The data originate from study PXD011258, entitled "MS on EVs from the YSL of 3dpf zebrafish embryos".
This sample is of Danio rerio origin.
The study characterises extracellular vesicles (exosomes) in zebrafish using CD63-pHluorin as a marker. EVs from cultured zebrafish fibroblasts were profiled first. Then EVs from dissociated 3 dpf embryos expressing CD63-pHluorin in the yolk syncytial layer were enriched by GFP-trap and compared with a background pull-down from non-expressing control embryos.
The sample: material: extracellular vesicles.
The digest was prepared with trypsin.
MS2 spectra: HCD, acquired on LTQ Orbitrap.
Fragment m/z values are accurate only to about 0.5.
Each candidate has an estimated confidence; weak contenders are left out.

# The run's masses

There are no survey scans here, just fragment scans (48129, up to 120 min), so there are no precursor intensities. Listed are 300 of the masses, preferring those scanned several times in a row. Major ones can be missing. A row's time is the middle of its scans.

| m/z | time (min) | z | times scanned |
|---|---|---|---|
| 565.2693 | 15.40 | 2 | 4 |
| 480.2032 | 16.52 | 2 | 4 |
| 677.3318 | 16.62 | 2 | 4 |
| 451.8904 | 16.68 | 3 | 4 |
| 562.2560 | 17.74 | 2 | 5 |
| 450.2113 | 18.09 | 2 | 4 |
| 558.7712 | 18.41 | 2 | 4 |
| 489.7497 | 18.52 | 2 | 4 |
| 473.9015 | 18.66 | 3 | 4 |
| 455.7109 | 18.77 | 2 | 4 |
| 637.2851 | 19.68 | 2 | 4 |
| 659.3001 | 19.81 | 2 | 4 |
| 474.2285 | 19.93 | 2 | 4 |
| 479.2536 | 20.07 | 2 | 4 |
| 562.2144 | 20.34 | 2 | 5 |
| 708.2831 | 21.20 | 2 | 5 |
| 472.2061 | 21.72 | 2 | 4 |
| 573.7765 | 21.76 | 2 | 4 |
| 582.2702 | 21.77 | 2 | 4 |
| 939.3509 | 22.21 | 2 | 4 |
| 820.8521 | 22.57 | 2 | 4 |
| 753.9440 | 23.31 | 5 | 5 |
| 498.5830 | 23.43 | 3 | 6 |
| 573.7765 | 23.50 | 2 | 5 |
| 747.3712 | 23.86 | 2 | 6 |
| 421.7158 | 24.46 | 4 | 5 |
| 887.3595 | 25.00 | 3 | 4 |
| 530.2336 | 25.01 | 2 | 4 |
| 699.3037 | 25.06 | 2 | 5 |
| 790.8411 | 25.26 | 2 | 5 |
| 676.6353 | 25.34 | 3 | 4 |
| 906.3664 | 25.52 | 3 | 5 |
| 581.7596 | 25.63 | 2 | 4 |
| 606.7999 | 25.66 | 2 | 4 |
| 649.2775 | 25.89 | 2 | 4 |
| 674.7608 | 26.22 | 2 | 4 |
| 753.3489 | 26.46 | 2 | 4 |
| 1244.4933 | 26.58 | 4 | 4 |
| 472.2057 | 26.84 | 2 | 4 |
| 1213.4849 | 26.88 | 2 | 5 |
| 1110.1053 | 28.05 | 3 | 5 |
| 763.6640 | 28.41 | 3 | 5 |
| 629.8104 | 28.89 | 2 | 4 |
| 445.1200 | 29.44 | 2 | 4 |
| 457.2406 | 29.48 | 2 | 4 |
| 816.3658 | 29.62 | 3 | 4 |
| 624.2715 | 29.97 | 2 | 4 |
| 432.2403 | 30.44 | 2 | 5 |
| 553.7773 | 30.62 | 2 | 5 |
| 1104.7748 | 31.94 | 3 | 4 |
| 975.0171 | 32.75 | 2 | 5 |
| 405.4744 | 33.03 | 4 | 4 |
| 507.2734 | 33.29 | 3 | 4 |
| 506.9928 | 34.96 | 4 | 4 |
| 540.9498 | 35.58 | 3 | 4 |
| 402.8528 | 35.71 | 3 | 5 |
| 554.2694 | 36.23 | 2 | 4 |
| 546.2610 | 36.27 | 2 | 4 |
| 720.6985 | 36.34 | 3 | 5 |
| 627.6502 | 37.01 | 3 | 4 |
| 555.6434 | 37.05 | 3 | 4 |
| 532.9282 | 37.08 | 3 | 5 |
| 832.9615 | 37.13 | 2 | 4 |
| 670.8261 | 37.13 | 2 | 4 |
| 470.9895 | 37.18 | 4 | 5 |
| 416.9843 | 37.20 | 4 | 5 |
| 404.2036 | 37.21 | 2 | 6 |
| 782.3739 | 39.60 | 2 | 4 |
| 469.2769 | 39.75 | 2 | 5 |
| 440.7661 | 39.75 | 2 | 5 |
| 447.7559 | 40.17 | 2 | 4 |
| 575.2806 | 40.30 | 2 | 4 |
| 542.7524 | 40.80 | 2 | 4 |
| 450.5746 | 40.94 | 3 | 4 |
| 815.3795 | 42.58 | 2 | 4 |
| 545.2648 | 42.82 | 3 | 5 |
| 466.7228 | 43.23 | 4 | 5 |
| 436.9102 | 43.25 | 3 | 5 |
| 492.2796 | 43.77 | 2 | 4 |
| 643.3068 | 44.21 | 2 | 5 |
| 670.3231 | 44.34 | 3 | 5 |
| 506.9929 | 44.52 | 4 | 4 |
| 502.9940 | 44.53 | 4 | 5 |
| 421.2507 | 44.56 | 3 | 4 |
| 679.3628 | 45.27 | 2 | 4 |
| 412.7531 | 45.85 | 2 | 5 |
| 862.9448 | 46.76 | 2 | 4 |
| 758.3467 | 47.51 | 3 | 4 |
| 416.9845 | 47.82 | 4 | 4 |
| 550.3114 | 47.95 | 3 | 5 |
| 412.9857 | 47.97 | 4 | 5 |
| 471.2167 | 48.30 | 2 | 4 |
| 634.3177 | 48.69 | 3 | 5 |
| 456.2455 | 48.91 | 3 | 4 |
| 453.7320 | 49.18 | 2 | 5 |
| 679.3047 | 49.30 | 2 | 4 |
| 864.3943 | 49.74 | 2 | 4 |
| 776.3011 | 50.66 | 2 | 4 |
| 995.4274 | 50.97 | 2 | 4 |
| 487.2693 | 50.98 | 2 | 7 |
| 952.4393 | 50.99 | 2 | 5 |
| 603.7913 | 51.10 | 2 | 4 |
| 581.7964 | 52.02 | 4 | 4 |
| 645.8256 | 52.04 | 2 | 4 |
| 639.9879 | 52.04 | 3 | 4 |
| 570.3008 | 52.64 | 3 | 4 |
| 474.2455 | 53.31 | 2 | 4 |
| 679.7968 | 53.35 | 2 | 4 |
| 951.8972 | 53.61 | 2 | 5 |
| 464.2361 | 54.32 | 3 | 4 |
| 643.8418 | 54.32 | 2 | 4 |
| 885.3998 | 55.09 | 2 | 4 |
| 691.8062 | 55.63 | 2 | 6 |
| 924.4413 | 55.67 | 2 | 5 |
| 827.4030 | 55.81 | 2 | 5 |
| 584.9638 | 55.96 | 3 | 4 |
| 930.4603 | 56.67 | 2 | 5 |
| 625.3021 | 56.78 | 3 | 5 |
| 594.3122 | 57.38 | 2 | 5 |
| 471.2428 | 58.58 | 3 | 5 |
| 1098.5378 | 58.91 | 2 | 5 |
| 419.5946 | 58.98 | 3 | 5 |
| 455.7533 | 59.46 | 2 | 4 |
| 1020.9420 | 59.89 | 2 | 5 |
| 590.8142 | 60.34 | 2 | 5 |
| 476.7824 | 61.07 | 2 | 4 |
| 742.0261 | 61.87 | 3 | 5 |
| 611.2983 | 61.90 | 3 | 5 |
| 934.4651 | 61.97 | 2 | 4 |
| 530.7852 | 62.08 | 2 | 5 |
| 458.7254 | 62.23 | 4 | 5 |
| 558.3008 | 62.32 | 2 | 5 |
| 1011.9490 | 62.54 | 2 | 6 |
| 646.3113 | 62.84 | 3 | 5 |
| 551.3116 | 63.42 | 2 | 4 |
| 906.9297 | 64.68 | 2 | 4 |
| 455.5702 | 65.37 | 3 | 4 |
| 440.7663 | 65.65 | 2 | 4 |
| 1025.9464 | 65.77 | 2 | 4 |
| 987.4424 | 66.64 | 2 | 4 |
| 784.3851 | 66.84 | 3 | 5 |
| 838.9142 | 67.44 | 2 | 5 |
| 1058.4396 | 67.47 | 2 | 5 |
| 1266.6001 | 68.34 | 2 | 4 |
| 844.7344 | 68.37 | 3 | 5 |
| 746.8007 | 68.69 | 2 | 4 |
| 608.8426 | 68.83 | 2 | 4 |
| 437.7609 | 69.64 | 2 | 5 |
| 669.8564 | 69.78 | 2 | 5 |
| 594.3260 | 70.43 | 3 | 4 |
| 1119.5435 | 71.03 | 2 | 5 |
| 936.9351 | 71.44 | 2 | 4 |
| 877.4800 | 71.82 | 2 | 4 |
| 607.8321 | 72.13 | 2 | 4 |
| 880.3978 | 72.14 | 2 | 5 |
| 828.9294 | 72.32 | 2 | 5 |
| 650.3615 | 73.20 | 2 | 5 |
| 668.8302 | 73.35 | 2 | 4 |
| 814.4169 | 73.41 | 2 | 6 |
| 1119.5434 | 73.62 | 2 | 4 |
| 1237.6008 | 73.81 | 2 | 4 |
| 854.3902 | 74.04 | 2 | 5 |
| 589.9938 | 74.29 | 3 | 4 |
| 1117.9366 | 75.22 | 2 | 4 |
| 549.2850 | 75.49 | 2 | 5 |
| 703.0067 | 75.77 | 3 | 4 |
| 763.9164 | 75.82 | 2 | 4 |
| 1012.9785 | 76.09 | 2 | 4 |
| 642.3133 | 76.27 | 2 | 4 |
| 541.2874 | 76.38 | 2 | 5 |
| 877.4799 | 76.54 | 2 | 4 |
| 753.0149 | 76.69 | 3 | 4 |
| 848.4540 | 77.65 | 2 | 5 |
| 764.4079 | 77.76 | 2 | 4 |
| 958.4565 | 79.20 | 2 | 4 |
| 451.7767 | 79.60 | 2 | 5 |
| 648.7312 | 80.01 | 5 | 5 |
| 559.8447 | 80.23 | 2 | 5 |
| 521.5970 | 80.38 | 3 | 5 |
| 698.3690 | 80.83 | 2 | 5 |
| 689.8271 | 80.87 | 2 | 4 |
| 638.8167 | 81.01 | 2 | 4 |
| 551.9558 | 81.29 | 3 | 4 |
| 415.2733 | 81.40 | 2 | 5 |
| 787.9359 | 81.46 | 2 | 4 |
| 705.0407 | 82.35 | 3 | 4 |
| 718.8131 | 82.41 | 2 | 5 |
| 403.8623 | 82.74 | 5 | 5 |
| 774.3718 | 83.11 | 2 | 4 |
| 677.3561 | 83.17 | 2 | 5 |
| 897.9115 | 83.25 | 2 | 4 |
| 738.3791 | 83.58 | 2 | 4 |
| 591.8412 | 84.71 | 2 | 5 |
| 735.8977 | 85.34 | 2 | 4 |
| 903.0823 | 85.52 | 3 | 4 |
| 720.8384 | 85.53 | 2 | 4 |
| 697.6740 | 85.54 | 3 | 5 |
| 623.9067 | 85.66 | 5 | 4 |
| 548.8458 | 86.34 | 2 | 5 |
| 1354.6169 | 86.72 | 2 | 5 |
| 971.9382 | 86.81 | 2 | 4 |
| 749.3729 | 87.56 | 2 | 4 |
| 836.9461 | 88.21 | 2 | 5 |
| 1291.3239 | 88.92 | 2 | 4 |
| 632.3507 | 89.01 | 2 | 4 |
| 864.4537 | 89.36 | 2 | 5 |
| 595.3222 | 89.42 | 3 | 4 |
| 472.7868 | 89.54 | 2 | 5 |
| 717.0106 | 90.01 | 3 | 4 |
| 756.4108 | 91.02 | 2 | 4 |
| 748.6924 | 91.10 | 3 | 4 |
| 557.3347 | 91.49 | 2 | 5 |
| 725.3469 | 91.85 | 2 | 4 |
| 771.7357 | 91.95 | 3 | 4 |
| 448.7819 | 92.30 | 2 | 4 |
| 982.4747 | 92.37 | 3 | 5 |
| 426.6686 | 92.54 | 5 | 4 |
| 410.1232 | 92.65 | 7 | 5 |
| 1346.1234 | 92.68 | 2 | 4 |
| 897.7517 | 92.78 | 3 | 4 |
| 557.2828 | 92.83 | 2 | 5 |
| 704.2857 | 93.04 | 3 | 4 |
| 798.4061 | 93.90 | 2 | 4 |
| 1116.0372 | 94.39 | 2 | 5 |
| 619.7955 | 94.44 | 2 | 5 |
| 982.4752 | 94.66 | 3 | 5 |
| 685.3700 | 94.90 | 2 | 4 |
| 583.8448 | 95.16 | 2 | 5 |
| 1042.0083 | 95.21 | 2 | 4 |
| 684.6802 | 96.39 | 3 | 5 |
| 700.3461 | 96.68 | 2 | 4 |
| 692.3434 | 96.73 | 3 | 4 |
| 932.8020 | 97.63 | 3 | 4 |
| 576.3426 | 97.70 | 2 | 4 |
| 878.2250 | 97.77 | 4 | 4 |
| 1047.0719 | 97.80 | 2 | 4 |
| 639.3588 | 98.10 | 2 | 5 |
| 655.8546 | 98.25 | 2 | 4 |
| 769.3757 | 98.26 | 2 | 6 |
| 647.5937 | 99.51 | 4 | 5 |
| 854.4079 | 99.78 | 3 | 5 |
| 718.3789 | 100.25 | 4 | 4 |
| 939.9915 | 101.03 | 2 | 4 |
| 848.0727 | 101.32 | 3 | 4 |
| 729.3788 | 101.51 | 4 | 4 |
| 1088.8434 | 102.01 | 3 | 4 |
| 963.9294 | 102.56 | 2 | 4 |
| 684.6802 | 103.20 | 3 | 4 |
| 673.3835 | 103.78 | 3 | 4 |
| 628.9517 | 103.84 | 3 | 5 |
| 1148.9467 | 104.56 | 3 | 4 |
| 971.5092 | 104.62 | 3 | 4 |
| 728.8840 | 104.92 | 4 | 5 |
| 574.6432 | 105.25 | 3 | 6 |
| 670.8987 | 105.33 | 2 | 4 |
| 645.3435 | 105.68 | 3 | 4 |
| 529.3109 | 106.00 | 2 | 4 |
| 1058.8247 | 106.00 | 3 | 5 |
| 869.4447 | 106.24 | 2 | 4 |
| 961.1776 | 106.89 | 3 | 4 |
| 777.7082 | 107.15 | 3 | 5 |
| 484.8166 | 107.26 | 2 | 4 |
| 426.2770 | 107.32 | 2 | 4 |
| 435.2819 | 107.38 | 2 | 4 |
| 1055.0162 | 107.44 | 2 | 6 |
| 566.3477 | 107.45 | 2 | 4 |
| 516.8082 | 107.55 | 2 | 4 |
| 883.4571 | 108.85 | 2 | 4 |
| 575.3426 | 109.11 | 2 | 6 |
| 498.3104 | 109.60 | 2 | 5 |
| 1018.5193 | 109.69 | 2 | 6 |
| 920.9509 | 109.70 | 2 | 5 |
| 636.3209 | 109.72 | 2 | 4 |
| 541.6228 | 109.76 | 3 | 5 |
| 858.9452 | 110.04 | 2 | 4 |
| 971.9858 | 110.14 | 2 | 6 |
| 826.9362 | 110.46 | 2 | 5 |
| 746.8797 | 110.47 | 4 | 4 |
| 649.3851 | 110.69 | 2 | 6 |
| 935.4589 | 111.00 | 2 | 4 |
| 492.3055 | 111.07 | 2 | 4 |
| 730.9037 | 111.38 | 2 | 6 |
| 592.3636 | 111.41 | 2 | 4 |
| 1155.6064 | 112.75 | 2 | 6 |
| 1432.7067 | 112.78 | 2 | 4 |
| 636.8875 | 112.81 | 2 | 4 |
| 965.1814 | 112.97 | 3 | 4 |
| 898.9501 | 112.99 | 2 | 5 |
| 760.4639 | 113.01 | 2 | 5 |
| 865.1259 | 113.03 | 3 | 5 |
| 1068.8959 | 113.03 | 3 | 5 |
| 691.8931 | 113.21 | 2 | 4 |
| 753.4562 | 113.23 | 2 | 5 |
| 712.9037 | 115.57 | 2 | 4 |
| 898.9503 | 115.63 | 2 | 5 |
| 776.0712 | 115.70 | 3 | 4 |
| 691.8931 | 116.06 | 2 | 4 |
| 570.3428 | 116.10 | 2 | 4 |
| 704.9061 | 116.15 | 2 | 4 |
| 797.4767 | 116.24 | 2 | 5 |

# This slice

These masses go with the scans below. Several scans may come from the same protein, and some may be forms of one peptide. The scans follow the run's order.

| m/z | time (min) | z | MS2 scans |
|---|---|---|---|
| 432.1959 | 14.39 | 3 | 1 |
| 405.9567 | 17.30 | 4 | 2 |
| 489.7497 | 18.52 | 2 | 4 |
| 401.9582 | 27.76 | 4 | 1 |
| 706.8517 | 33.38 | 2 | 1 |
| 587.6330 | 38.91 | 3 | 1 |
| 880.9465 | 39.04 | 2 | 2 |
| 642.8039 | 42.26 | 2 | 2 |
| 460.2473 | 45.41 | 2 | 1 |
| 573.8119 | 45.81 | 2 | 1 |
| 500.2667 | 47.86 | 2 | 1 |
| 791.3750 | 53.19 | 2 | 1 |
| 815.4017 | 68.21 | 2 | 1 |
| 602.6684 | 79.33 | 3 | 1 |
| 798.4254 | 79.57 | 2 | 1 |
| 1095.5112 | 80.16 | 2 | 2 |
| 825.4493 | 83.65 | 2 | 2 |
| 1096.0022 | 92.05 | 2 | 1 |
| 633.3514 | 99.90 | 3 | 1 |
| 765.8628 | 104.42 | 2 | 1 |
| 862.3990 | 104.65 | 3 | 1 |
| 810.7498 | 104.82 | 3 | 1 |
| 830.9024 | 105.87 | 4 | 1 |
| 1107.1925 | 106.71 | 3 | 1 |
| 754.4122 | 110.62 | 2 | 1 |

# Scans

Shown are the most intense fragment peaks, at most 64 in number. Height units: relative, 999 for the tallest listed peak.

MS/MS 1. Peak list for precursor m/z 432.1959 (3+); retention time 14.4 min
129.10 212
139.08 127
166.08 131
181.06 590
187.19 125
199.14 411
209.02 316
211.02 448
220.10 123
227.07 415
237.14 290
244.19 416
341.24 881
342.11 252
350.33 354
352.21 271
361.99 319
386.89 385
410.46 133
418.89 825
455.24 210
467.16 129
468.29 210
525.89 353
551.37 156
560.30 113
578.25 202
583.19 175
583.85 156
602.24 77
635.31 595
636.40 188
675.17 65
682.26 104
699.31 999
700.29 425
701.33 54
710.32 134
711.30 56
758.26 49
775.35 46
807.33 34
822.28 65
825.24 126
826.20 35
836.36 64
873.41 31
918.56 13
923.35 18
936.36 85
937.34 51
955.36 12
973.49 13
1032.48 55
Putative IDs:
  EDDVHPM[Oxidation]NPPK (prob. 0.99)
From: Myosin, heavy polypeptide 1.1, skeletal muscle (myhz1.1, B8A568)
Identified fragments:
  699.31 y6
  341.24 y3
  418.89 y7++
  700.29 y6 isotope
  244.19 y2
  227.07 b2-H2O or y2-NH3
  350.33 y6++
  525.89 y9++
  129.10 y1-H2O
  468.29 y8++
  455.24 y4
  578.25 b5-H2O
  583.19 y10++
  682.26 y6-NH3
  936.36 b8-H2O
  602.24 y5
  675.17 b6-H2O
  822.28 b7-H2O
  836.36 y7
  1032.48 y9-H2O

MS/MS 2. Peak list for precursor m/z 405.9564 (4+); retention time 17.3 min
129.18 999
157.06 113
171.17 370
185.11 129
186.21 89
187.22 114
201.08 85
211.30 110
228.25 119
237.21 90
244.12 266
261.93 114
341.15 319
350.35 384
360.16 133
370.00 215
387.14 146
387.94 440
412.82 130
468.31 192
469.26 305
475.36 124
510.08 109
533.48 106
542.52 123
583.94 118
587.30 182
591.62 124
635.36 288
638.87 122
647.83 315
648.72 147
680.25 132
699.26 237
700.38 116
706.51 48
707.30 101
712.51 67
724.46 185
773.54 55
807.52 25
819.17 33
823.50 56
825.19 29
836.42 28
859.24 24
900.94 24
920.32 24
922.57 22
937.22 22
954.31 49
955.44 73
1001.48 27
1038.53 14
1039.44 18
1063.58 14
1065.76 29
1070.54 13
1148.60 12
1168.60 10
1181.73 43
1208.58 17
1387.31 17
Against scan 1, the neutral mass is about 326.23 Da heavier. Shared peaks include scan 1's y2, y3, y6, y6++, y7 and y8++.
Putative IDs:
  VVKEDDVHPM[Oxidation]NPPK (prob. 0.99)
From: Myosin, heavy polypeptide 1.1, skeletal muscle (myhz1.1, B8A568)
Identified fragments:
  129.18 y1-H2O
  350.35 y6++
  171.17 a2 or y3++
  341.15 y3
  647.83 y11++
  244.12 y2
  699.26 y6
  468.31 y8++
  680.25 b12-H2O++
  638.87 y11-H2O++
  228.25 y4++
  583.94 b10++
  700.38 y6 isotope
  510.08 b9++
  836.42 y7
  1001.48 b9-H2O
  922.57 b8

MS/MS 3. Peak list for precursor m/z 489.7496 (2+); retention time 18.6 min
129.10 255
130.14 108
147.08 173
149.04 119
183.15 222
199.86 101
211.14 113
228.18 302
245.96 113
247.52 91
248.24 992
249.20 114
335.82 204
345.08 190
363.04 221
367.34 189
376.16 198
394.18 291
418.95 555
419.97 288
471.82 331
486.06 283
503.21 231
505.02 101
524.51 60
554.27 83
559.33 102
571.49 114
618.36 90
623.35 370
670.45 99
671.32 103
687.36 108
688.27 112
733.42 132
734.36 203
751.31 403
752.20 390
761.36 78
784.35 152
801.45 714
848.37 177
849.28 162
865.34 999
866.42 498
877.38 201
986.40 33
Putative IDs:
  INQM[Oxidation]LDTK (prob. 0.99)
From: Myosin, heavy polypeptide 1.1, skeletal muscle (myhz1.1, B8A568)
Identified fragments:
  865.34 y7
  248.24 y2
  866.42 y7 isotope
  751.31 y6
  623.35 y5
  228.18 b2
  486.06 b4-NH3
  129.10 y1-H2O
  503.21 b4
  363.04 y3
  734.36 y6-NH3
  376.16 y6++
  345.08 y3-H2O
  848.37 y7-NH3
  147.08 y1
  733.42 y6-H2O
  211.14 b2-NH3

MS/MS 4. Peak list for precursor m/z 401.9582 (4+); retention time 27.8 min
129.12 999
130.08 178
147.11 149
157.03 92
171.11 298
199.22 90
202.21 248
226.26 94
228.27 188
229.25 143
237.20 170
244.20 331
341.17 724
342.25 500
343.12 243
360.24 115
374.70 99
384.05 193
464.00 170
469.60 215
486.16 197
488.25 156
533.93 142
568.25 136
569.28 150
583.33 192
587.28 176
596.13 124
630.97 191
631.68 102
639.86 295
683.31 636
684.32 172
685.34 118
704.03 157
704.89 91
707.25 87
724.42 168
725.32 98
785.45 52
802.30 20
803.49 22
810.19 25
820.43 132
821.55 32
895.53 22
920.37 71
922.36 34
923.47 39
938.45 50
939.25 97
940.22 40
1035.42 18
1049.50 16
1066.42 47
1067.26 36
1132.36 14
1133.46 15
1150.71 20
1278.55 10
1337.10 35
Against scan 2, the neutral mass is about 15.99 Da lighter. The peaks in common include scan 2's b8, y2, y3 and y4++. Shifted by that mass, divided by the ion's charge: that scan's y6 to 683.31, y7 to 820.43, y11++ to 639.86.
Putative IDs:
  VVKEDDVHPMNPPK (prob. 0.99)
From: Myosin, heavy polypeptide 1.1, skeletal muscle (myhz1.1, B8A568)
Identified fragments:
  129.12 y1-H2O
  341.17 y3
  683.31 y6
  244.20 y2
  171.11 a2 or y3++
  639.86 y11++
  469.60 y12+++
  384.05 y10+++ or b7-H2O++
  630.97 y11-H2O++
  228.27 y4++
  684.32 y6 isotope
  704.03 y12++
  569.28 y5-NH3
  147.11 y1
  568.25 y5-H2O
  820.43 y7
  226.26 y2-H2O
  199.22 b2
  785.45 b7
  922.36 b8
  821.55 y7 isotope
  803.49 y7-NH3
  1150.71 b10
  1278.55 y11

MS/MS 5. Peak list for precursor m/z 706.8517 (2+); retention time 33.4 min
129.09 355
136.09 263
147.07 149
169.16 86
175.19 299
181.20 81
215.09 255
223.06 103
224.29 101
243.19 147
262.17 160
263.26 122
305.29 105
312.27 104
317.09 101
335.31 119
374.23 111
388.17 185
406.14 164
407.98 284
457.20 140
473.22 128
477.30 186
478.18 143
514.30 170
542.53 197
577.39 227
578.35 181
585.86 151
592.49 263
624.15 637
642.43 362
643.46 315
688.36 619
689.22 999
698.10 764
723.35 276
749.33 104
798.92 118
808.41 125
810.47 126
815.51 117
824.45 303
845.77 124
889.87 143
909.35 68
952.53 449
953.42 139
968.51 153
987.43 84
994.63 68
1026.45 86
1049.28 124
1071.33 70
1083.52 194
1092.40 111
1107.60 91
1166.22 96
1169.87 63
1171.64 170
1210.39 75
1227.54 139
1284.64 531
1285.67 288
Putative IDs:
  KGGSMQTVSSQFR (prob. 0.99)
From: Myosin, heavy polypeptide 1.1, skeletal muscle (myhz1.1, B8A568)
Identified fragments:
  698.10 p-H2O++
  624.15 y5
  1284.64 y12
  952.53 y8
  824.45 y7
  175.19 y1
  1285.67 y12 isotope
  723.35 y6
  215.09 a3
  542.53 y9++
  1083.52 y9
  585.86 y10++
  243.19 b3
  1227.54 y11
  953.42 y8 isotope
  312.27 b4-H2O
  169.16 b2-NH3

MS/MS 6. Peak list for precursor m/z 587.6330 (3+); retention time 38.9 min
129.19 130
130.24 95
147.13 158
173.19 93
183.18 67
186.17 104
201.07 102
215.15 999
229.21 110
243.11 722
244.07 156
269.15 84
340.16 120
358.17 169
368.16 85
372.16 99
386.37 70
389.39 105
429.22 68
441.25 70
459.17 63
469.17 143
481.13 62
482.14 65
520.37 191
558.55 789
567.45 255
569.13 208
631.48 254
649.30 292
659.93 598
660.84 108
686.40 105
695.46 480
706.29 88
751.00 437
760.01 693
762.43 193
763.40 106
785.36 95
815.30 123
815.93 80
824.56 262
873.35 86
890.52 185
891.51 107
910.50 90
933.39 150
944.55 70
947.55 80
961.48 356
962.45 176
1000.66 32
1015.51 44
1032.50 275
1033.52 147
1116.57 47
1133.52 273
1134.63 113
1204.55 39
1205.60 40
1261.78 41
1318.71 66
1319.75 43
Putative IDs:
  LEEAGGATAAQIEMNKK (prob. 0.99)
From: Myosin, heavy polypeptide 1.1, skeletal muscle (myhz1.1, B8A568)
Identified fragments:
  215.15 a2
  243.11 b2
  760.01 y15++
  659.93 y13++
  695.46 y14++
  751.00 y15-H2O++
  961.48 y8
  649.30 y5
  1032.50 y9
  1133.52 y10
  824.56 y16++
  567.45 y10++
  631.48 y12++
  762.43 y6
  520.37 y4
  890.52 y7
  962.45 y8 isotope
  147.13 y1
  1033.52 y9 isotope
  1134.63 y10 isotope
  891.51 y7 isotope
  763.40 y6 isotope
  372.16 b3
  873.35 y7-NH3
  944.55 y8-NH3
  1318.71 y13
  482.14 b5-H2O
  481.13 y8++
  1116.57 y10-NH3
  1015.51 y9-NH3
  1319.75 y13 isotope
  1261.78 y12
  1204.55 y11

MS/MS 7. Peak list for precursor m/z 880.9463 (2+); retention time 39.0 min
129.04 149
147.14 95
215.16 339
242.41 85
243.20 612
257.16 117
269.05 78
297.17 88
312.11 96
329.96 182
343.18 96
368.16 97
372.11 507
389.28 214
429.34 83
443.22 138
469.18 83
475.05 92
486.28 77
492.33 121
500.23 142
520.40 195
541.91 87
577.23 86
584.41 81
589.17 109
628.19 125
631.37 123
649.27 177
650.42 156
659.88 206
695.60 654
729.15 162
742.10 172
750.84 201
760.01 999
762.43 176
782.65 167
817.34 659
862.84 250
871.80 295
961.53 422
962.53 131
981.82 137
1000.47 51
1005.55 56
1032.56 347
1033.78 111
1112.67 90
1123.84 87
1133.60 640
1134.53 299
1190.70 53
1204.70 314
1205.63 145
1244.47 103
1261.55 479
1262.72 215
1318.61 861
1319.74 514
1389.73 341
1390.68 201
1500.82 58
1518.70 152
The same neutral mass as scan 6, at another charge and at about the same time. The peaks in common include scan 6's y9, y10, y11, y12, y13, y13++, y14++ and y15++.
Putative IDs:
  LEEAGGATAAQIEMNKK (prob. 0.99)
From: Myosin, heavy polypeptide 1.1, skeletal muscle (myhz1.1, B8A568)
Identified fragments:
  760.01 y15++
  1318.61 y13
  695.60 y14++
  1133.60 y10
  243.20 b2
  1319.74 y13 isotope
  372.11 b3
  1261.55 y12
  961.53 y8
  1032.56 y9
  1389.73 y14
  215.16 a2
  1204.70 y11
  1134.53 y10 isotope
  871.80 p-H2O++
  1262.72 y12 isotope
  389.28 y3
  659.88 y13++
  1390.68 y14 isotope
  520.40 y4
  649.27 y5
  762.43 y6
  729.15 b8
  1518.70 y15
  129.04 y1-H2O
  1205.63 y11 isotope
  500.23 b5
  443.22 b4
  962.53 y8 isotope
  628.19 b7
  631.37 y5-H2O or y12++
  257.16 y2-H2O
  147.14 y1
  1112.67 b12
  1500.82 y15-H2O

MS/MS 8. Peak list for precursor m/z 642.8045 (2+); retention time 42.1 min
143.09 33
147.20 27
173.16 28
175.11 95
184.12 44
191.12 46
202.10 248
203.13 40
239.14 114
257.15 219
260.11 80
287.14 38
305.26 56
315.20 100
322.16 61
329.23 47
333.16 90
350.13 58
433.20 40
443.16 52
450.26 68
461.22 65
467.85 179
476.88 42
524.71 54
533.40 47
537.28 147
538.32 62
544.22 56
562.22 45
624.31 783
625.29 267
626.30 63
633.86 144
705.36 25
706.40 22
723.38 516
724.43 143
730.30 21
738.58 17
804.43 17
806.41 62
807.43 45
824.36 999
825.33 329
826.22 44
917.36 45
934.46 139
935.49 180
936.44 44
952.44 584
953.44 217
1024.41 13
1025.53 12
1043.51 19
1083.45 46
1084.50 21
Relative to scan 5, this peptide measures about 128.09 Da lighter. The peaks in common include scan 5's y1, y5, y6, y7, y8 and y9.
Putative IDs:
  GGSMQTVSSQFR (prob. 0.99)
From: Myosin, heavy polypeptide 1.1, skeletal muscle (myhz1.1, B8A568)
Identified fragments:
  824.36 y7
  624.31 y5
  952.44 y8
  723.38 y6
  825.33 y7 isotope
  625.29 y5 isotope
  202.10 b3
  953.44 y8 isotope
  935.49 y8-NH3
  467.85 y8-H2O++
  537.28 y4
  633.86 p-H2O++
  724.43 y6 isotope
  934.46 y8-H2O
  315.20 b4-H2O
  175.11 y1
  333.16 b4
  450.26 y3
  461.22 b5
  538.32 y4 isotope
  806.41 y7-H2O
  322.16 y2
  544.22 b6-H2O
  443.16 b5-H2O
  1083.45 y9
  562.22 b6
  936.44 y8-NH3 isotope
  184.12 b3-H2O
  476.88 y8++
  705.36 y6-H2O
  730.30 b8-H2O
  1084.50 y9 isotope

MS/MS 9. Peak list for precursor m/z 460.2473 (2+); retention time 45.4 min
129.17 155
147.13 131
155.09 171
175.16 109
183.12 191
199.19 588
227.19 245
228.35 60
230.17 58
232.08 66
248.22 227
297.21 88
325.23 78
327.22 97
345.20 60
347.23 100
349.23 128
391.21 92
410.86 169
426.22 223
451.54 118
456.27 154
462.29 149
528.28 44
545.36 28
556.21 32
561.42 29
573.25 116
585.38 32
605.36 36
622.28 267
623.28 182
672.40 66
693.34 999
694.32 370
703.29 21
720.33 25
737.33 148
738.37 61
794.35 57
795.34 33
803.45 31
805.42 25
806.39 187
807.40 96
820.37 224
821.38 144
Putative IDs:
  [Delta:H(2)C(2)]-VGNEFVTK (prob. 0.65)
From: Myosin, heavy polypeptide 1.1, skeletal muscle (myhz1.1, B8A568), if the peptide is right
Identified fragments:
  248.22 y2
  426.22 b4
  183.12 b2
  155.09 a2
  129.17 y1-H2O
  737.33 y6
  147.13 y1
  451.54 p-H2O++
  573.25 b5
  347.23 y3
  297.21 b3
  672.40 b6
  738.37 y6 isotope
  230.17 y2-H2O
  794.35 y7
  605.36 y5-H2O
  795.34 y7 isotope
  556.21 b5-NH3
  545.36 a5
  720.33 y6-NH3

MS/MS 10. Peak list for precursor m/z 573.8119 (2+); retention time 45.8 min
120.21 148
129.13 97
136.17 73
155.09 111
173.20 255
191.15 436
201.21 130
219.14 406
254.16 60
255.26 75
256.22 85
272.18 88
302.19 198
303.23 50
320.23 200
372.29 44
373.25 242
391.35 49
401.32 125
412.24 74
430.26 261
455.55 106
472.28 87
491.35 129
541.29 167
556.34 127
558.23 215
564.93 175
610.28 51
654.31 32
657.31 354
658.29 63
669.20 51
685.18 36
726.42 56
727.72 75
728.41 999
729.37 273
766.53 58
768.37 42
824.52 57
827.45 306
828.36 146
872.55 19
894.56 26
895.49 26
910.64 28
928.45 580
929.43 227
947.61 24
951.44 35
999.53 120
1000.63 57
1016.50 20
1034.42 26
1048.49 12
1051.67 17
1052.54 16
Putative IDs:
  FATVAVQGPEK (prob. 0.99)
From: Myosin, heavy polypeptide 1.1, skeletal muscle (myhz1.1, B8A568)
Identified fragments:
  728.41 y7
  928.45 y9
  191.15 a2
  219.14 b2
  657.31 y6
  827.45 y8
  729.37 y7 isotope
  430.26 y4
  373.25 y3
  929.43 y9 isotope
  558.23 y5
  320.23 b3
  302.19 b3-H2O
  564.93 p-H2O++
  541.29 y5-NH3
  828.36 y8 isotope
  201.21 b2-H2O
  491.35 y10-H2O++
  401.32 b4-H2O
  999.53 y10
  129.13 y1-H2O
  472.28 b5-H2O
  412.24 y4-H2O
  658.29 y6 isotope
  391.35 a4
  910.64 y9-H2O

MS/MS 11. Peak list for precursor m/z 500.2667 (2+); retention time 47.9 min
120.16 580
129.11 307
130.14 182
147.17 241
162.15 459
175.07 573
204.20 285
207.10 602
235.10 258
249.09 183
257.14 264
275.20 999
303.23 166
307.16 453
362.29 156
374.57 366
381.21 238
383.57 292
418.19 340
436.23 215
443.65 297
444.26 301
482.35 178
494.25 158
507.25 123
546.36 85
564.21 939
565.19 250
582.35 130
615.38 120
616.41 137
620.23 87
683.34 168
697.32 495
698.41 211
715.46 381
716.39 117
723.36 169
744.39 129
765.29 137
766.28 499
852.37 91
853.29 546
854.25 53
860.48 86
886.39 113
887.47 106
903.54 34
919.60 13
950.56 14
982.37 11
Putative IDs:
  [Delta:H(2)C(2)]-LYDQHLGK (prob. 0.70)
From: Myosin, heavy polypeptide 1.1, skeletal muscle (myhz1.1, B8A568), if the peptide is right
Identified fragments:
  275.20 a2
  853.29 b7
  697.32 y6
  418.19 b3
  129.11 y1-H2O
  204.20 y2
  147.17 y1
  698.41 y6 isotope
  683.34 b5
  303.23 b2
  582.35 y5
  860.48 y7
  546.36 b4
  854.25 b7 isotope

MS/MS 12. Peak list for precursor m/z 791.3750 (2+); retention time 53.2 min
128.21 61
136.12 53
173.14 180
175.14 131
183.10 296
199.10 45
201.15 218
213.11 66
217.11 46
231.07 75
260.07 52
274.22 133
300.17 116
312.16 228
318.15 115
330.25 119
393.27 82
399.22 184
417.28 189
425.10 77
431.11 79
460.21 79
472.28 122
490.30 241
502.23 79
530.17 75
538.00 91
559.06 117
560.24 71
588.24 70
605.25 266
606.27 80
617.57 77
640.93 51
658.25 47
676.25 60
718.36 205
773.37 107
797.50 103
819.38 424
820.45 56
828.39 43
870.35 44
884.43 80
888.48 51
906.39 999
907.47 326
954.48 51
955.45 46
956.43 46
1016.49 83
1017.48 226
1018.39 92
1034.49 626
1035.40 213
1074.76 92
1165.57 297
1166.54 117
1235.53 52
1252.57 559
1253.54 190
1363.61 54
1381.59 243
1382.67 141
Putative IDs:
  VTESMQSTLDSEVR (prob. 0.99)
From: a variant or close relative of Myosin, heavy polypeptide 1.1, skeletal muscle (myhz1.1, B8A568)
Identified fragments:
  906.39 y8
  1034.49 y9
  1252.57 y11
  819.38 y7
  907.47 y8 isotope
  1165.57 y10
  183.10 b2-H2O
  605.25 y5
  1381.59 y12
  490.30 y4
  312.16 b3-H2O
  1017.48 y9-NH3
  201.15 b2
  1035.40 y9 isotope
  718.36 y6
  1253.54 y11 isotope
  417.28 b4
  399.22 b4-H2O
  173.14 a2
  1382.67 y12 isotope
  274.22 y2
  175.14 y1
  472.28 y4-H2O
  330.25 b3
  1166.54 y10 isotope
  1018.39 y9-NH3 isotope
  1016.49 y9-H2O
  606.27 y5 isotope
  530.17 b5-H2O
  588.24 y5-NH3
  676.25 b6
  820.45 y7 isotope
  1363.61 y12-H2O
  1235.53 y11-NH3
  888.48 y8-H2O
  658.25 b6-H2O

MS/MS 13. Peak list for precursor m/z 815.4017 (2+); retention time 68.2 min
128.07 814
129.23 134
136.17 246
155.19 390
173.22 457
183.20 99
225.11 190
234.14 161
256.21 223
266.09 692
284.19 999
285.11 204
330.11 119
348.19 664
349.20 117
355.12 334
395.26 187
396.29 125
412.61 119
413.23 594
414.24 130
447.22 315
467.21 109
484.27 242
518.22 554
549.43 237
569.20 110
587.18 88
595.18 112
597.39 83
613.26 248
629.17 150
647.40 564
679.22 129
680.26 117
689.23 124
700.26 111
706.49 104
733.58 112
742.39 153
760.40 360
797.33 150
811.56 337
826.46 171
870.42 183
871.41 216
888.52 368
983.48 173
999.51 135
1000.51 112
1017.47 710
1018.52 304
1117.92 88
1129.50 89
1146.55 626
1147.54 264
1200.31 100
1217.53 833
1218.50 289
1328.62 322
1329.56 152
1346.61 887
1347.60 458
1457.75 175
Putative IDs:
  [Acetyl]-LQEAEEQIEAVNSK (prob. 0.65)
From: Myosin, heavy polypeptide 1.1, skeletal muscle (myhz1.1, B8A568), if the peptide is right
Identified fragments:
  284.19 b2
  1346.61 y12
  1217.53 y11
  128.07 a1
  1017.47 y9
  266.09 b2-H2O
  348.19 y3
  1146.55 y10
  413.23 b3
  647.40 y6
  518.22 y5
  1347.60 y12 isotope
  888.52 y8
  760.40 y7
  447.22 y4
  1018.52 y9 isotope
  1218.50 y11 isotope
  1147.54 y10 isotope
  613.26 b5
  484.27 b4
  256.21 a2
  871.41 y8-NH3
  395.26 b3-H2O
  870.42 b7 or y8-H2O
  1457.75 y13-NH3
  983.48 b8
  234.14 y2
  742.39 b6 or y7-H2O
  999.51 y9-H2O
  414.24 b3 isotope
  330.11 y3-H2O
  595.18 b5-H2O
  467.21 b4-NH3
  1129.50 y10-NH3

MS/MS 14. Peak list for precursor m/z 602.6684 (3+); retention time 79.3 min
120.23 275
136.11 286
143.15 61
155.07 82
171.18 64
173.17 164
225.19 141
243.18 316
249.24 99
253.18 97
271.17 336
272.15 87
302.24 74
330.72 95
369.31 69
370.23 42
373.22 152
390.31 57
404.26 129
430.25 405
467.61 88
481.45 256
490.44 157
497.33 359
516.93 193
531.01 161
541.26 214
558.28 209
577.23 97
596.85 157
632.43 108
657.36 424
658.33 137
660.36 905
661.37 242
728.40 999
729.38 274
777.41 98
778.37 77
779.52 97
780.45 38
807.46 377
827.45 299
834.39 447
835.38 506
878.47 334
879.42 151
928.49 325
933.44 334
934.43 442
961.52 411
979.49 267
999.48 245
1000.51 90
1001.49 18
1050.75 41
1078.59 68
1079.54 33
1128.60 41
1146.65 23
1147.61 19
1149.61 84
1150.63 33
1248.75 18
Against scan 10, this peptide measures about 659.37 Da heavier. Recurring here: that scan's y3, y4, y5, y6, y7, y8, y9 and y10. Shifted by that mass: scan 10's b2 to 878.47 (b7 here), b3 to 979.49 (b8 here).
Putative IDs:
  RVIQYFATVAVQGPEK (prob. 0.99)
From: Myosin, heavy polypeptide 1.1, skeletal muscle (myhz1.1, B8A568)
Identified fragments:
  728.40 y7
  660.36 b5
  657.36 y6
  961.52 b8-H2O
  430.25 y4
  807.46 b6
  497.33 b4
  878.47 b7
  928.49 y9
  827.45 y8
  136.11 imm Y
  729.38 y7 isotope
  979.49 b8
  481.45 b8-H2O++
  999.48 y10
  661.37 b5 isotope
  541.26 y5-NH3
  558.28 y5
  531.01 b9-H2O++
  490.44 b8++
  596.85 p-H2O+++
  373.22 y3
  879.42 b7 isotope
  658.33 y6 isotope
  404.26 b6++
  632.43 a5
  249.24 b4++
  330.72 b5++
  1000.51 y10 isotope
  1149.61 b10
  369.31 b3
  1078.59 b9
  1128.60 y11-H2O
  1150.63 b10 isotope
  1079.54 b9 isotope
  1146.65 y11
  1147.61 y11 isotope
  1248.75 b11

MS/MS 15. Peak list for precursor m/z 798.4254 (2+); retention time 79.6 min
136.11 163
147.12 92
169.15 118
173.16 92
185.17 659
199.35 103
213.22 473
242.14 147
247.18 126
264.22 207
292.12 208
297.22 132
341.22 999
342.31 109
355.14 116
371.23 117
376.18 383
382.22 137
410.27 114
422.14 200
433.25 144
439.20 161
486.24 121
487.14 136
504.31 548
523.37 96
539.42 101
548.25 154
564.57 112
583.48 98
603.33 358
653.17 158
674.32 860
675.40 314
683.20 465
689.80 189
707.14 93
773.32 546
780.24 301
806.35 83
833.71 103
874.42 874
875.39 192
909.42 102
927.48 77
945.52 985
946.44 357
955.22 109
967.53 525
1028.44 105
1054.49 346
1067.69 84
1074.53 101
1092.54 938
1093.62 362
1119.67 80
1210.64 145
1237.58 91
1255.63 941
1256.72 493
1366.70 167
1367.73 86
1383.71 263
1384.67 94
Putative IDs:
  VIQYFATVAVQGGDK (prob. 0.99)
From: a variant or close relative of Myosin, heavy polypeptide 1.1, skeletal muscle (myhz1.1, B8A568)
Identified fragments:
  341.22 b3
  945.52 y10
  1255.63 y12
  1092.54 y11
  874.42 y9
  674.32 y7
  185.17 a2
  504.31 b4 or y5
  773.32 y8
  1256.72 y12 isotope
  213.22 b2
  376.18 y4
  1093.62 y11 isotope
  603.33 y6
  946.44 y10 isotope
  675.40 y7 isotope
  1383.71 y13
  875.39 y9 isotope
  1366.70 y13-NH3
  136.11 imm Y
  487.14 y5-NH3 or b4-NH3
  486.24 b4-H2O or y5-H2O
  1074.53 y11-H2O or b10-H2O
  1384.67 y13 isotope
  147.12 y1
  1237.58 y12-H2O
  1367.73 y13-NH3 isotope
  806.35 b7-NH3
  927.48 y10-H2O

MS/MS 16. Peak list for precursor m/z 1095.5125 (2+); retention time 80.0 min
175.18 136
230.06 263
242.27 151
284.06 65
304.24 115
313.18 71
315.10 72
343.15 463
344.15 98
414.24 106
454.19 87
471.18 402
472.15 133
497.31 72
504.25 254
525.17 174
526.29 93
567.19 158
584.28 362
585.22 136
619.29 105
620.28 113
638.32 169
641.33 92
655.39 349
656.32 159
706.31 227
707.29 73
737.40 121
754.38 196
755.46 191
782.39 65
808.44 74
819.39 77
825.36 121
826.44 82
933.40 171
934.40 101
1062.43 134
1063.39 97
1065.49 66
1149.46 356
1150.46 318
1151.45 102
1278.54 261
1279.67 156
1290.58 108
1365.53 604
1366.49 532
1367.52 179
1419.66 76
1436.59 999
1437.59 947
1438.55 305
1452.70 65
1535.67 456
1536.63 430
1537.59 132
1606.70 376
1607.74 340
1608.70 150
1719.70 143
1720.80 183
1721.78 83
Putative IDs:
  NDLQLAVASESENLSDAEER (prob. 0.99)
From: Myosin, heavy polypeptide 1.1, skeletal muscle (myhz1.1, B8A568)
Identified fragments:
  1436.59 y13
  1437.59 y13 isotope
  1365.53 y12
  1366.49 y12 isotope
  343.15 b3
  1535.67 y14
  1536.63 y14 isotope
  471.18 b4
  1606.70 y15
  584.28 b5
  1149.46 y10
  655.39 b6
  1607.74 y15 isotope
  1150.46 y10 isotope
  230.06 b2
  1278.54 y11
  504.25 y4
  706.31 y6
  754.38 b7
  1720.80 y16 isotope
  933.40 y8
  638.32 b6-NH3
  656.32 b6 isotope
  567.19 b5-NH3
  1279.67 y11 isotope
  1719.70 y16
  175.18 y1
  585.22 b5 isotope
  1062.43 y9
  472.15 b4 isotope
  737.40 b7-NH3
  825.36 b8
  304.24 y2
  619.29 y5
  934.40 y8 isotope
  1063.39 y9 isotope
  454.19 b4-NH3
  826.44 b8 isotope
  819.39 y7
  1419.66 y13-NH3
  808.44 b8-NH3
  707.29 y6 isotope
  315.10 a3

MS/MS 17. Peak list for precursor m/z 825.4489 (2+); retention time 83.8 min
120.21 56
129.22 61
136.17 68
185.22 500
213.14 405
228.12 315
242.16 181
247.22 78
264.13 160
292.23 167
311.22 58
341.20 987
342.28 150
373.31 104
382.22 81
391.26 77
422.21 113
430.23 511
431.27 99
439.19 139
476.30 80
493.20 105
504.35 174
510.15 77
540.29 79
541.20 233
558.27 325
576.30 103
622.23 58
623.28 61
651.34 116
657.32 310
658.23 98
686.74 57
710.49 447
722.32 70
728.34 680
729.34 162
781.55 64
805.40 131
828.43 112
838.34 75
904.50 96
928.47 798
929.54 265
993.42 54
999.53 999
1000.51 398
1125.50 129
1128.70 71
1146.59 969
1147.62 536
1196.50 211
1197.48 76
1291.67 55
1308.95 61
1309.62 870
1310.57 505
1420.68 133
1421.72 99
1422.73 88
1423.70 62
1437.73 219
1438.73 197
Relative to scan 14, this peptide measures about 156.10 Da lighter. The peaks in common include scan 14's y3, y4, y5, y6, y7, y9, y10 and y11. Shifted by that mass: scan 14's b3 to 213.14 (b2 here), b4 to 341.20 (b3 here), b5 to 504.35 (b4 here), b6 to 651.34 (b5 here), b7 to 722.32 (b6 here).
Putative IDs:
  VIQYFATVAVQGPEK (prob. 0.99)
From: Myosin, heavy polypeptide 1.1, skeletal muscle (myhz1.1, B8A568)
Identified fragments:
  999.53 y10
  341.20 b3
  1146.59 y11
  1309.62 y12
  928.47 y9
  728.34 y7
  1147.62 y11 isotope
  430.23 y4
  1310.57 y12 isotope
  185.22 a2
  213.14 b2
  1000.51 y10 isotope
  558.27 y5
  657.32 y6
  929.54 y9 isotope
  541.20 y5-NH3
  1437.73 y13
  1438.73 y13 isotope
  504.35 b4
  729.34 y7 isotope
  1420.68 y13-NH3
  805.40 b7-H2O
  651.34 b5
  373.31 y3
  431.27 y4 isotope
  1421.72 y13-NH3 isotope
  658.23 y6 isotope
  904.50 b8-H2O
  476.30 a4
  540.29 y5-H2O
  1128.70 y11-H2O
  722.32 b6
  136.17 imm Y
  623.28 a5
  129.22 y1-H2O
  120.21 imm F
  1291.67 y12-H2O
  993.42 b9

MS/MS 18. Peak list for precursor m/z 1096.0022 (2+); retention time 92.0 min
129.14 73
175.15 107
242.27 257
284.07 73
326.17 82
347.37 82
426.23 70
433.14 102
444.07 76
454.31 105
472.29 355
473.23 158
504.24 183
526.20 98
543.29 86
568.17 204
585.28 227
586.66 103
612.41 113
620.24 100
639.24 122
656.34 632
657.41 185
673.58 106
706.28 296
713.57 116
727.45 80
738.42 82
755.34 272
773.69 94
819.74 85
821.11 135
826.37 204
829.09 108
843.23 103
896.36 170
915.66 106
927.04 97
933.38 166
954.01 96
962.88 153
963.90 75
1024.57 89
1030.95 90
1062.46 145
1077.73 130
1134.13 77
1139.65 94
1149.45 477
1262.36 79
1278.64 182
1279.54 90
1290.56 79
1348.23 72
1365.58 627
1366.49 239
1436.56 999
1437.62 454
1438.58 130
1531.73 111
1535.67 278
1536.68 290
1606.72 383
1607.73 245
Against scan 16, the neutral mass is about 0.98 Da heavier. Recurring here: that scan's y8, y9, y10, y11, y12, y13, y14 and y15.
Putative IDs:
  N[Deamidated]DLQLAVASESENLSDAEER (prob. 0.60)
  NDLQ[Deamidated]LAVASESENLSDAEER (prob. 0.35)
These differ only in where the modification sits.
From: Myosin, heavy polypeptide 1.1, skeletal muscle (myhz1.1, B8A568)
Identified fragments, assuming the first:
  1436.56 y13
  656.34 b6
  1365.58 y12
  1149.45 y10
  1437.62 y13 isotope
  1606.72 y15
  472.29 b4
  706.28 y6
  1536.68 y14 isotope
  1535.67 y14
  755.34 b7
  1607.73 y15 isotope
  1366.49 y12 isotope
  585.28 b5
  826.37 b8
  568.17 b5-NH3
  657.41 b6 isotope
  504.24 y4
  1278.64 y11
  896.36 b9-NH3
  933.38 y8
  1062.46 y9
  639.24 b6-NH3
  175.15 y1
  454.31 b4-H2O
  433.14 y3
  1279.54 y11 isotope
  1024.57 b10-H2O
  738.42 b7-NH3
  326.17 b3-H2O
  727.45 a7
  444.07 a4

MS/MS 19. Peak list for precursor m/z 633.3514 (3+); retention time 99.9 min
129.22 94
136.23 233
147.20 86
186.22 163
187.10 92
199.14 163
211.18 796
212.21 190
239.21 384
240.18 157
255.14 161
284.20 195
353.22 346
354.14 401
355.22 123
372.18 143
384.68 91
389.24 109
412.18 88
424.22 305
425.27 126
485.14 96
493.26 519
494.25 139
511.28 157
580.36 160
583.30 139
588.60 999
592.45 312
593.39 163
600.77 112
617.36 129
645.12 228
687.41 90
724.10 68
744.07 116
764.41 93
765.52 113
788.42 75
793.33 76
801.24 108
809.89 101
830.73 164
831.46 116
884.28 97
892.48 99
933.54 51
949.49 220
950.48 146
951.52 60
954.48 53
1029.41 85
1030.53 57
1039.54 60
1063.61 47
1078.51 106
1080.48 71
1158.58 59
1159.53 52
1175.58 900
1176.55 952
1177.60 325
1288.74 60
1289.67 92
Putative IDs:
  [Delta:H(2)C(2)]-VLNASVIPEGQFIDNKK (prob. 0.85)
From: Myosin, heavy polypeptide 1.1, skeletal muscle (myhz1.1, B8A568)
Identified fragments:
  588.60 y10++
  1175.58 y10
  211.18 a2
  493.26 b5-H2O
  239.21 b2
  353.22 b3
  424.22 b4
  645.12 y11++
  949.49 y8 or b9
  830.73 y15++
  511.28 b5
  372.18 y3-NH3
  617.36 y5
  389.24 y3
  1078.51 y9
  892.48 y7
  764.41 y6
  147.20 y1
  1288.74 y11
  1158.58 y10-NH3
  1159.53 y10-NH3 isotope

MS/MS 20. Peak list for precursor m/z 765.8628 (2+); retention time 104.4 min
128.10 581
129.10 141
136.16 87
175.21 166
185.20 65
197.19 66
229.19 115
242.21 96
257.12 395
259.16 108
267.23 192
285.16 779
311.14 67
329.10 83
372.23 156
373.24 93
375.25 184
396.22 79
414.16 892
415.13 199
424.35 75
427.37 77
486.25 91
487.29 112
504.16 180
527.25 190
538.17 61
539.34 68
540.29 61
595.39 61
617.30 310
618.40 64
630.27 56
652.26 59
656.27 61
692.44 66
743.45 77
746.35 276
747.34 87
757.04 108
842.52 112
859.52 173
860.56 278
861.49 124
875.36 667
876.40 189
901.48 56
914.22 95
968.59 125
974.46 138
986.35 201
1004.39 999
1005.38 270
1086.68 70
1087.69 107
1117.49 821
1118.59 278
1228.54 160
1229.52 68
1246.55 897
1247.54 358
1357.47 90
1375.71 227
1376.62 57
Putative IDs:
  [Acetyl]-IEELEEELEAER (prob. 0.40)
  [Acetyl]-IEELEEEIEAER (prob. 0.40)
The I/L forms fit the peaks equally well.
From: Myosin, heavy polypeptide 1.1, skeletal muscle (myhz1.1, B8A568)
Identified fragments, assuming the first:
  1004.39 y8
  1246.55 y10
  414.16 b3
  1117.49 y9
  285.16 b2
  875.36 y7
  128.10 a1
  257.12 a2
  1247.54 y10 isotope
  617.30 y5
  1118.59 y9 isotope
  746.35 y6
  1005.38 y8 isotope
  1375.71 y11
  986.35 y8-H2O
  415.13 b3 isotope
  267.23 b2-H2O
  527.25 b4
  876.40 y7 isotope
  375.25 y3
  504.16 y4
  175.21 y1
  1228.54 y10-H2O
  757.04 p-H2O++
  486.25 y4-H2O
  747.34 y6 isotope
  396.22 b3-H2O
  618.40 y5 isotope
  656.27 b5
  1376.62 y11 isotope

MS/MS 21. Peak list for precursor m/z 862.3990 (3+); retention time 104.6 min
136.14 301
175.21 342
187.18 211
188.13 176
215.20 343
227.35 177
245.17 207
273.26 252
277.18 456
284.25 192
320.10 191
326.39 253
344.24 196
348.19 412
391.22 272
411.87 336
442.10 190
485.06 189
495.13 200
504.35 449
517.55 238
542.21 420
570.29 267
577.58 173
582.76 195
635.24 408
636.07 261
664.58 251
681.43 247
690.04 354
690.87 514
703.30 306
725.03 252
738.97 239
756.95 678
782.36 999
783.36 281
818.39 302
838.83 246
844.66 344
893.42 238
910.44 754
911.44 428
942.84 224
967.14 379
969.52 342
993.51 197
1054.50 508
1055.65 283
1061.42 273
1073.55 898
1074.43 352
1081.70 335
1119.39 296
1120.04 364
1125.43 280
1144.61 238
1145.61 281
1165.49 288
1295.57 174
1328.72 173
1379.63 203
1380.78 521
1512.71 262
Putative IDs:
  M[Oxidation]EAPPHIFSVSDNAYQFMLTDR (prob. 0.99)
From: Myosin, heavy polypeptide 1.1, skeletal muscle (myhz1.1, B8A568)
Identified fragments:
  782.36 y6
  1073.55 y8
  910.44 y7
  756.95 b14++
  277.18 b2
  504.35 y4
  911.44 y7 isotope
  542.21 b5
  348.19 b3
  635.24 y5
  967.14 b17-H2O++
  1120.04 y19++
  1074.43 y8 isotope
  175.21 y1
  136.14 imm Y
  783.36 y6 isotope
  1125.43 b10
  391.22 y3
  1512.71 b14
  273.26 y2-NH3
  664.58 b12++
  838.83 b15++
  893.42 y7-NH3 or b16-H2O++
  1144.61 y9
  320.10 a3

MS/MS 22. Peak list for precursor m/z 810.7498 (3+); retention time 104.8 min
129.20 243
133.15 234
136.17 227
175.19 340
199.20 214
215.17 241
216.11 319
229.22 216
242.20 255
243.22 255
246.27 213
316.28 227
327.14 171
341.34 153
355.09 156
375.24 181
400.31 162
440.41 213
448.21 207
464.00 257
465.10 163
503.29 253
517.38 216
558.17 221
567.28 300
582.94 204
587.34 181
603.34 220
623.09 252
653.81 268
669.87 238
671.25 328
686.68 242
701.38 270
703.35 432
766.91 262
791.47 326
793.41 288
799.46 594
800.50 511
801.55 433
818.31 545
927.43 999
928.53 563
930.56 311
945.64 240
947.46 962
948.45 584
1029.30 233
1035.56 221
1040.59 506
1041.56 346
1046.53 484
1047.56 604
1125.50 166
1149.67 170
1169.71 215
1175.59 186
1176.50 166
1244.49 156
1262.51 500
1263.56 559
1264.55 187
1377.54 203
Putative IDs:
  KLETDLVQIQSEVEDTVQEAR (prob. 0.99)
From: a variant or close relative of Myosin, heavy polypeptide 1.1, skeletal muscle (myhz1.1, B8A568)
Identified fragments:
  927.43 b8
  947.46 y8
  799.46 b7
  948.45 y8 isotope
  928.53 b8 isotope
  818.31 y7
  1040.59 b9
  1262.51 y11
  1046.53 y9
  703.35 y6
  1041.56 b9 isotope
  175.19 y1
  242.20 b2
  503.29 y4
  246.27 y2
  1175.59 y10
  587.34 b5
  375.24 y3
  1176.50 y10 isotope
  400.31 b7++

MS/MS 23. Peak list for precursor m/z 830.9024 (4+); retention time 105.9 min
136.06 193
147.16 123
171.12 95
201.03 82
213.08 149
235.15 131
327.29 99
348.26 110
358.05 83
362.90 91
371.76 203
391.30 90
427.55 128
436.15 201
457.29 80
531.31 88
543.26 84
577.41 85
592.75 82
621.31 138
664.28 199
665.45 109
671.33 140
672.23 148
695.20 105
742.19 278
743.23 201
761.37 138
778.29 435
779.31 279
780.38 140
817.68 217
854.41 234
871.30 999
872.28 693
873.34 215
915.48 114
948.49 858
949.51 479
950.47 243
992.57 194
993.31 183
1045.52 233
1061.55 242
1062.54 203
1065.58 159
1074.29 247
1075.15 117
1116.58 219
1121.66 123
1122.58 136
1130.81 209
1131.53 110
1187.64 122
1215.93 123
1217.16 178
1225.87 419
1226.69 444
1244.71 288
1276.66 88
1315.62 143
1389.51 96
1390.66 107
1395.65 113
Putative IDs:
  QREEQAEPDGTEEADKIGYLLGLNSADMLK (prob. 0.99)
From: Myosin, heavy polypeptide 1.1, skeletal muscle (myhz1.1, B8A568)
Identified fragments:
  871.30 b7
  948.49 y9
  872.28 b7 isotope
  949.51 y9 isotope
  778.29 y7
  1225.87 y23++
  779.31 y7 isotope
  742.19 b6
  1061.55 y10
  1130.81 b20++
  371.76 b6++
  1062.54 y10 isotope
  436.15 b7++
  664.28 y6
  992.57 b18++
  136.06 imm Y
  671.33 b5
  621.31 b11++
  147.16 y1
  1121.66 b20-H2O++
  665.45 y6 isotope
  1389.51 y26++
  391.30 y3
  531.31 y10++
  543.26 b4

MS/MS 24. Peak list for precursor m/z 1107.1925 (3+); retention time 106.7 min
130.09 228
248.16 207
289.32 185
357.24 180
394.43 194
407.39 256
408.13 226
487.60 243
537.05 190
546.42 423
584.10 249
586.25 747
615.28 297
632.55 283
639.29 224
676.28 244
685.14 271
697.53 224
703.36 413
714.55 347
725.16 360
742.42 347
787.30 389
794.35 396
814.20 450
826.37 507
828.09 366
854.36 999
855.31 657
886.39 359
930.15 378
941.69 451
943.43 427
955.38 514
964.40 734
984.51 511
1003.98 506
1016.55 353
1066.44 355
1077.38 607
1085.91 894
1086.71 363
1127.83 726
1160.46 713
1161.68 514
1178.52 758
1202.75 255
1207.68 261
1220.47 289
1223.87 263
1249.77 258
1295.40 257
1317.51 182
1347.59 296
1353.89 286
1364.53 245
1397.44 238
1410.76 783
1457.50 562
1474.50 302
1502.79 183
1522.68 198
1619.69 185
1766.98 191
Putative IDs:
  [Gln->pyro-Glu]-QREEQAEPDGTEEADKIGYLLGLNSADM[Oxidation]LK (prob. 0.90)
From: Myosin, heavy polypeptide 1.1, skeletal muscle (myhz1.1, B8A568)
Identified fragments:
  854.36 b7
  1410.76 y13
  1178.52 b21++
  964.40 y9
  1127.83 y21++
  855.31 b7 isotope
  1077.38 y10
  1457.50 b27++
  955.38 b17++
  794.35 y7
  1066.44 b9
  1353.89 y12
  407.39 y3
  1364.53 b25++
  1397.44 y26++
  130.09 y1-NH3
  1766.98 y16

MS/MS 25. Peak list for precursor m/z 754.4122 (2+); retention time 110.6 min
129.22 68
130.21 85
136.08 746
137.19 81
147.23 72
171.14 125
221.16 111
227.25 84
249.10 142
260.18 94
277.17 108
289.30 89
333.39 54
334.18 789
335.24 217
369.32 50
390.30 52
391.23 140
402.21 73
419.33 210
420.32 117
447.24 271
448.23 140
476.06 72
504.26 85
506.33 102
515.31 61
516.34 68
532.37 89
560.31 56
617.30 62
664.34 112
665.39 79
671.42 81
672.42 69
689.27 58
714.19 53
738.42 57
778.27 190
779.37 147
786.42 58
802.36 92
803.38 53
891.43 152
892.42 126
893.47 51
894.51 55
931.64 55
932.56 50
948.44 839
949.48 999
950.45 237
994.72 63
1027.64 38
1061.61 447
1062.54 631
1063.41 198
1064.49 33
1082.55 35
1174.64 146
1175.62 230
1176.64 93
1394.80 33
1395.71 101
Compared with scan 23, this peptide measures about 1812.77 Da lighter. Shared peaks include that scan's y1, y3, y6, y7, y9 and y10.
Putative IDs:
  IGYLLGLNSADMLK (prob. 0.99)
From: Myosin, heavy polypeptide 1.1, skeletal muscle (myhz1.1, B8A568)
Identified fragments:
  948.44 y9
  334.18 b3
  136.08 imm Y
  1061.61 y10
  447.24 b4
  419.33 a4
  778.27 y7
  891.43 y8
  1174.64 y11
  391.23 y3
  171.14 b2
  664.34 y6
  506.33 y4
  260.18 y2
  532.37 a5
  147.23 y1
  129.22 y1-H2O
  617.30 b6
  931.64 b9
  1394.80 y13

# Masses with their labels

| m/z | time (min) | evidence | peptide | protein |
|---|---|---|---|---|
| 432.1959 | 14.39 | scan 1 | EDDVHPM[Oxidation]NPPK | myhz1.1 |
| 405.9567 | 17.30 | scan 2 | VVKEDDVHPM[Oxidation]NPPK | myhz1.1 |
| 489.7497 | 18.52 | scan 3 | INQM[Oxidation]LDTK | myhz1.1 |
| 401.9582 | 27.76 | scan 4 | VVKEDDVHPMNPPK | myhz1.1 |
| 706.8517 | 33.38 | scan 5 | KGGSMQTVSSQFR | myhz1.1 |
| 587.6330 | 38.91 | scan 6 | LEEAGGATAAQIEMNKK | myhz1.1 |
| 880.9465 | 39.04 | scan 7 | LEEAGGATAAQIEMNKK | myhz1.1 |
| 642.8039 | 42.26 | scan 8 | GGSMQTVSSQFR | myhz1.1 |
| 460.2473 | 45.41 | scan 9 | [Delta:H(2)C(2)]-VGNEFVTK (uncertain) | myhz1.1, if the peptide is right |
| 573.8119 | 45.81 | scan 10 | FATVAVQGPEK | myhz1.1 |
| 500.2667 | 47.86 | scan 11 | [Delta:H(2)C(2)]-LYDQHLGK (uncertain) | myhz1.1, if the peptide is right |
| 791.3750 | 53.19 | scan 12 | VTESMQSTLDSEVR | a variant or close relative of myhz1.1 |
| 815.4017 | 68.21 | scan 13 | [Acetyl]-LQEAEEQIEAVNSK (uncertain) | myhz1.1, if the peptide is right |
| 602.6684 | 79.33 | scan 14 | RVIQYFATVAVQGPEK | myhz1.1 |
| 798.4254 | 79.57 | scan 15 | VIQYFATVAVQGGDK | a variant or close relative of myhz1.1 |
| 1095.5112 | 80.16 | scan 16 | NDLQLAVASESENLSDAEER | myhz1.1 |
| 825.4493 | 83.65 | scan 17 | VIQYFATVAVQGPEK | myhz1.1 |
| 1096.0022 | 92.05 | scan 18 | N[Deamidated]DLQLAVASESENLSDAEER (site uncertain) | myhz1.1 |
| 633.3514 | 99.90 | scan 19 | [Delta:H(2)C(2)]-VLNASVIPEGQFIDNKK | myhz1.1 |
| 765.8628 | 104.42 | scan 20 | [Acetyl]-IEELEEELEAER (I or L uncertain) | myhz1.1 |
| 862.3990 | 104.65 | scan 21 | M[Oxidation]EAPPHIFSVSDNAYQFMLTDR | myhz1.1 |
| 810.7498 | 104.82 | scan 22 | KLETDLVQIQSEVEDTVQEAR | a variant or close relative of myhz1.1 |
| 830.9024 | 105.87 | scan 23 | QREEQAEPDGTEEADKIGYLLGLNSADMLK | myhz1.1 |
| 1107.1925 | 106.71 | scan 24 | [Gln->pyro-Glu]-QREEQAEPDGTEEADKIGYLLGLNSADM[Oxidation]LK | myhz1.1 |
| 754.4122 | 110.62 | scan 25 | IGYLLGLNSADMLK | myhz1.1 |

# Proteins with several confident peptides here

- Scans 1, 2, 3, 4, 5, 6, 7, 8, 10, 12, 14, 15, 16, 17, 18, 19, 20, 21, 22, 23, 24 and 25: 18 peptides of Myosin, heavy polypeptide 1.1, skeletal muscle (myhz1.1, B8A568) or of its close relatives. Scans 9, 11 and 13 may belong here too.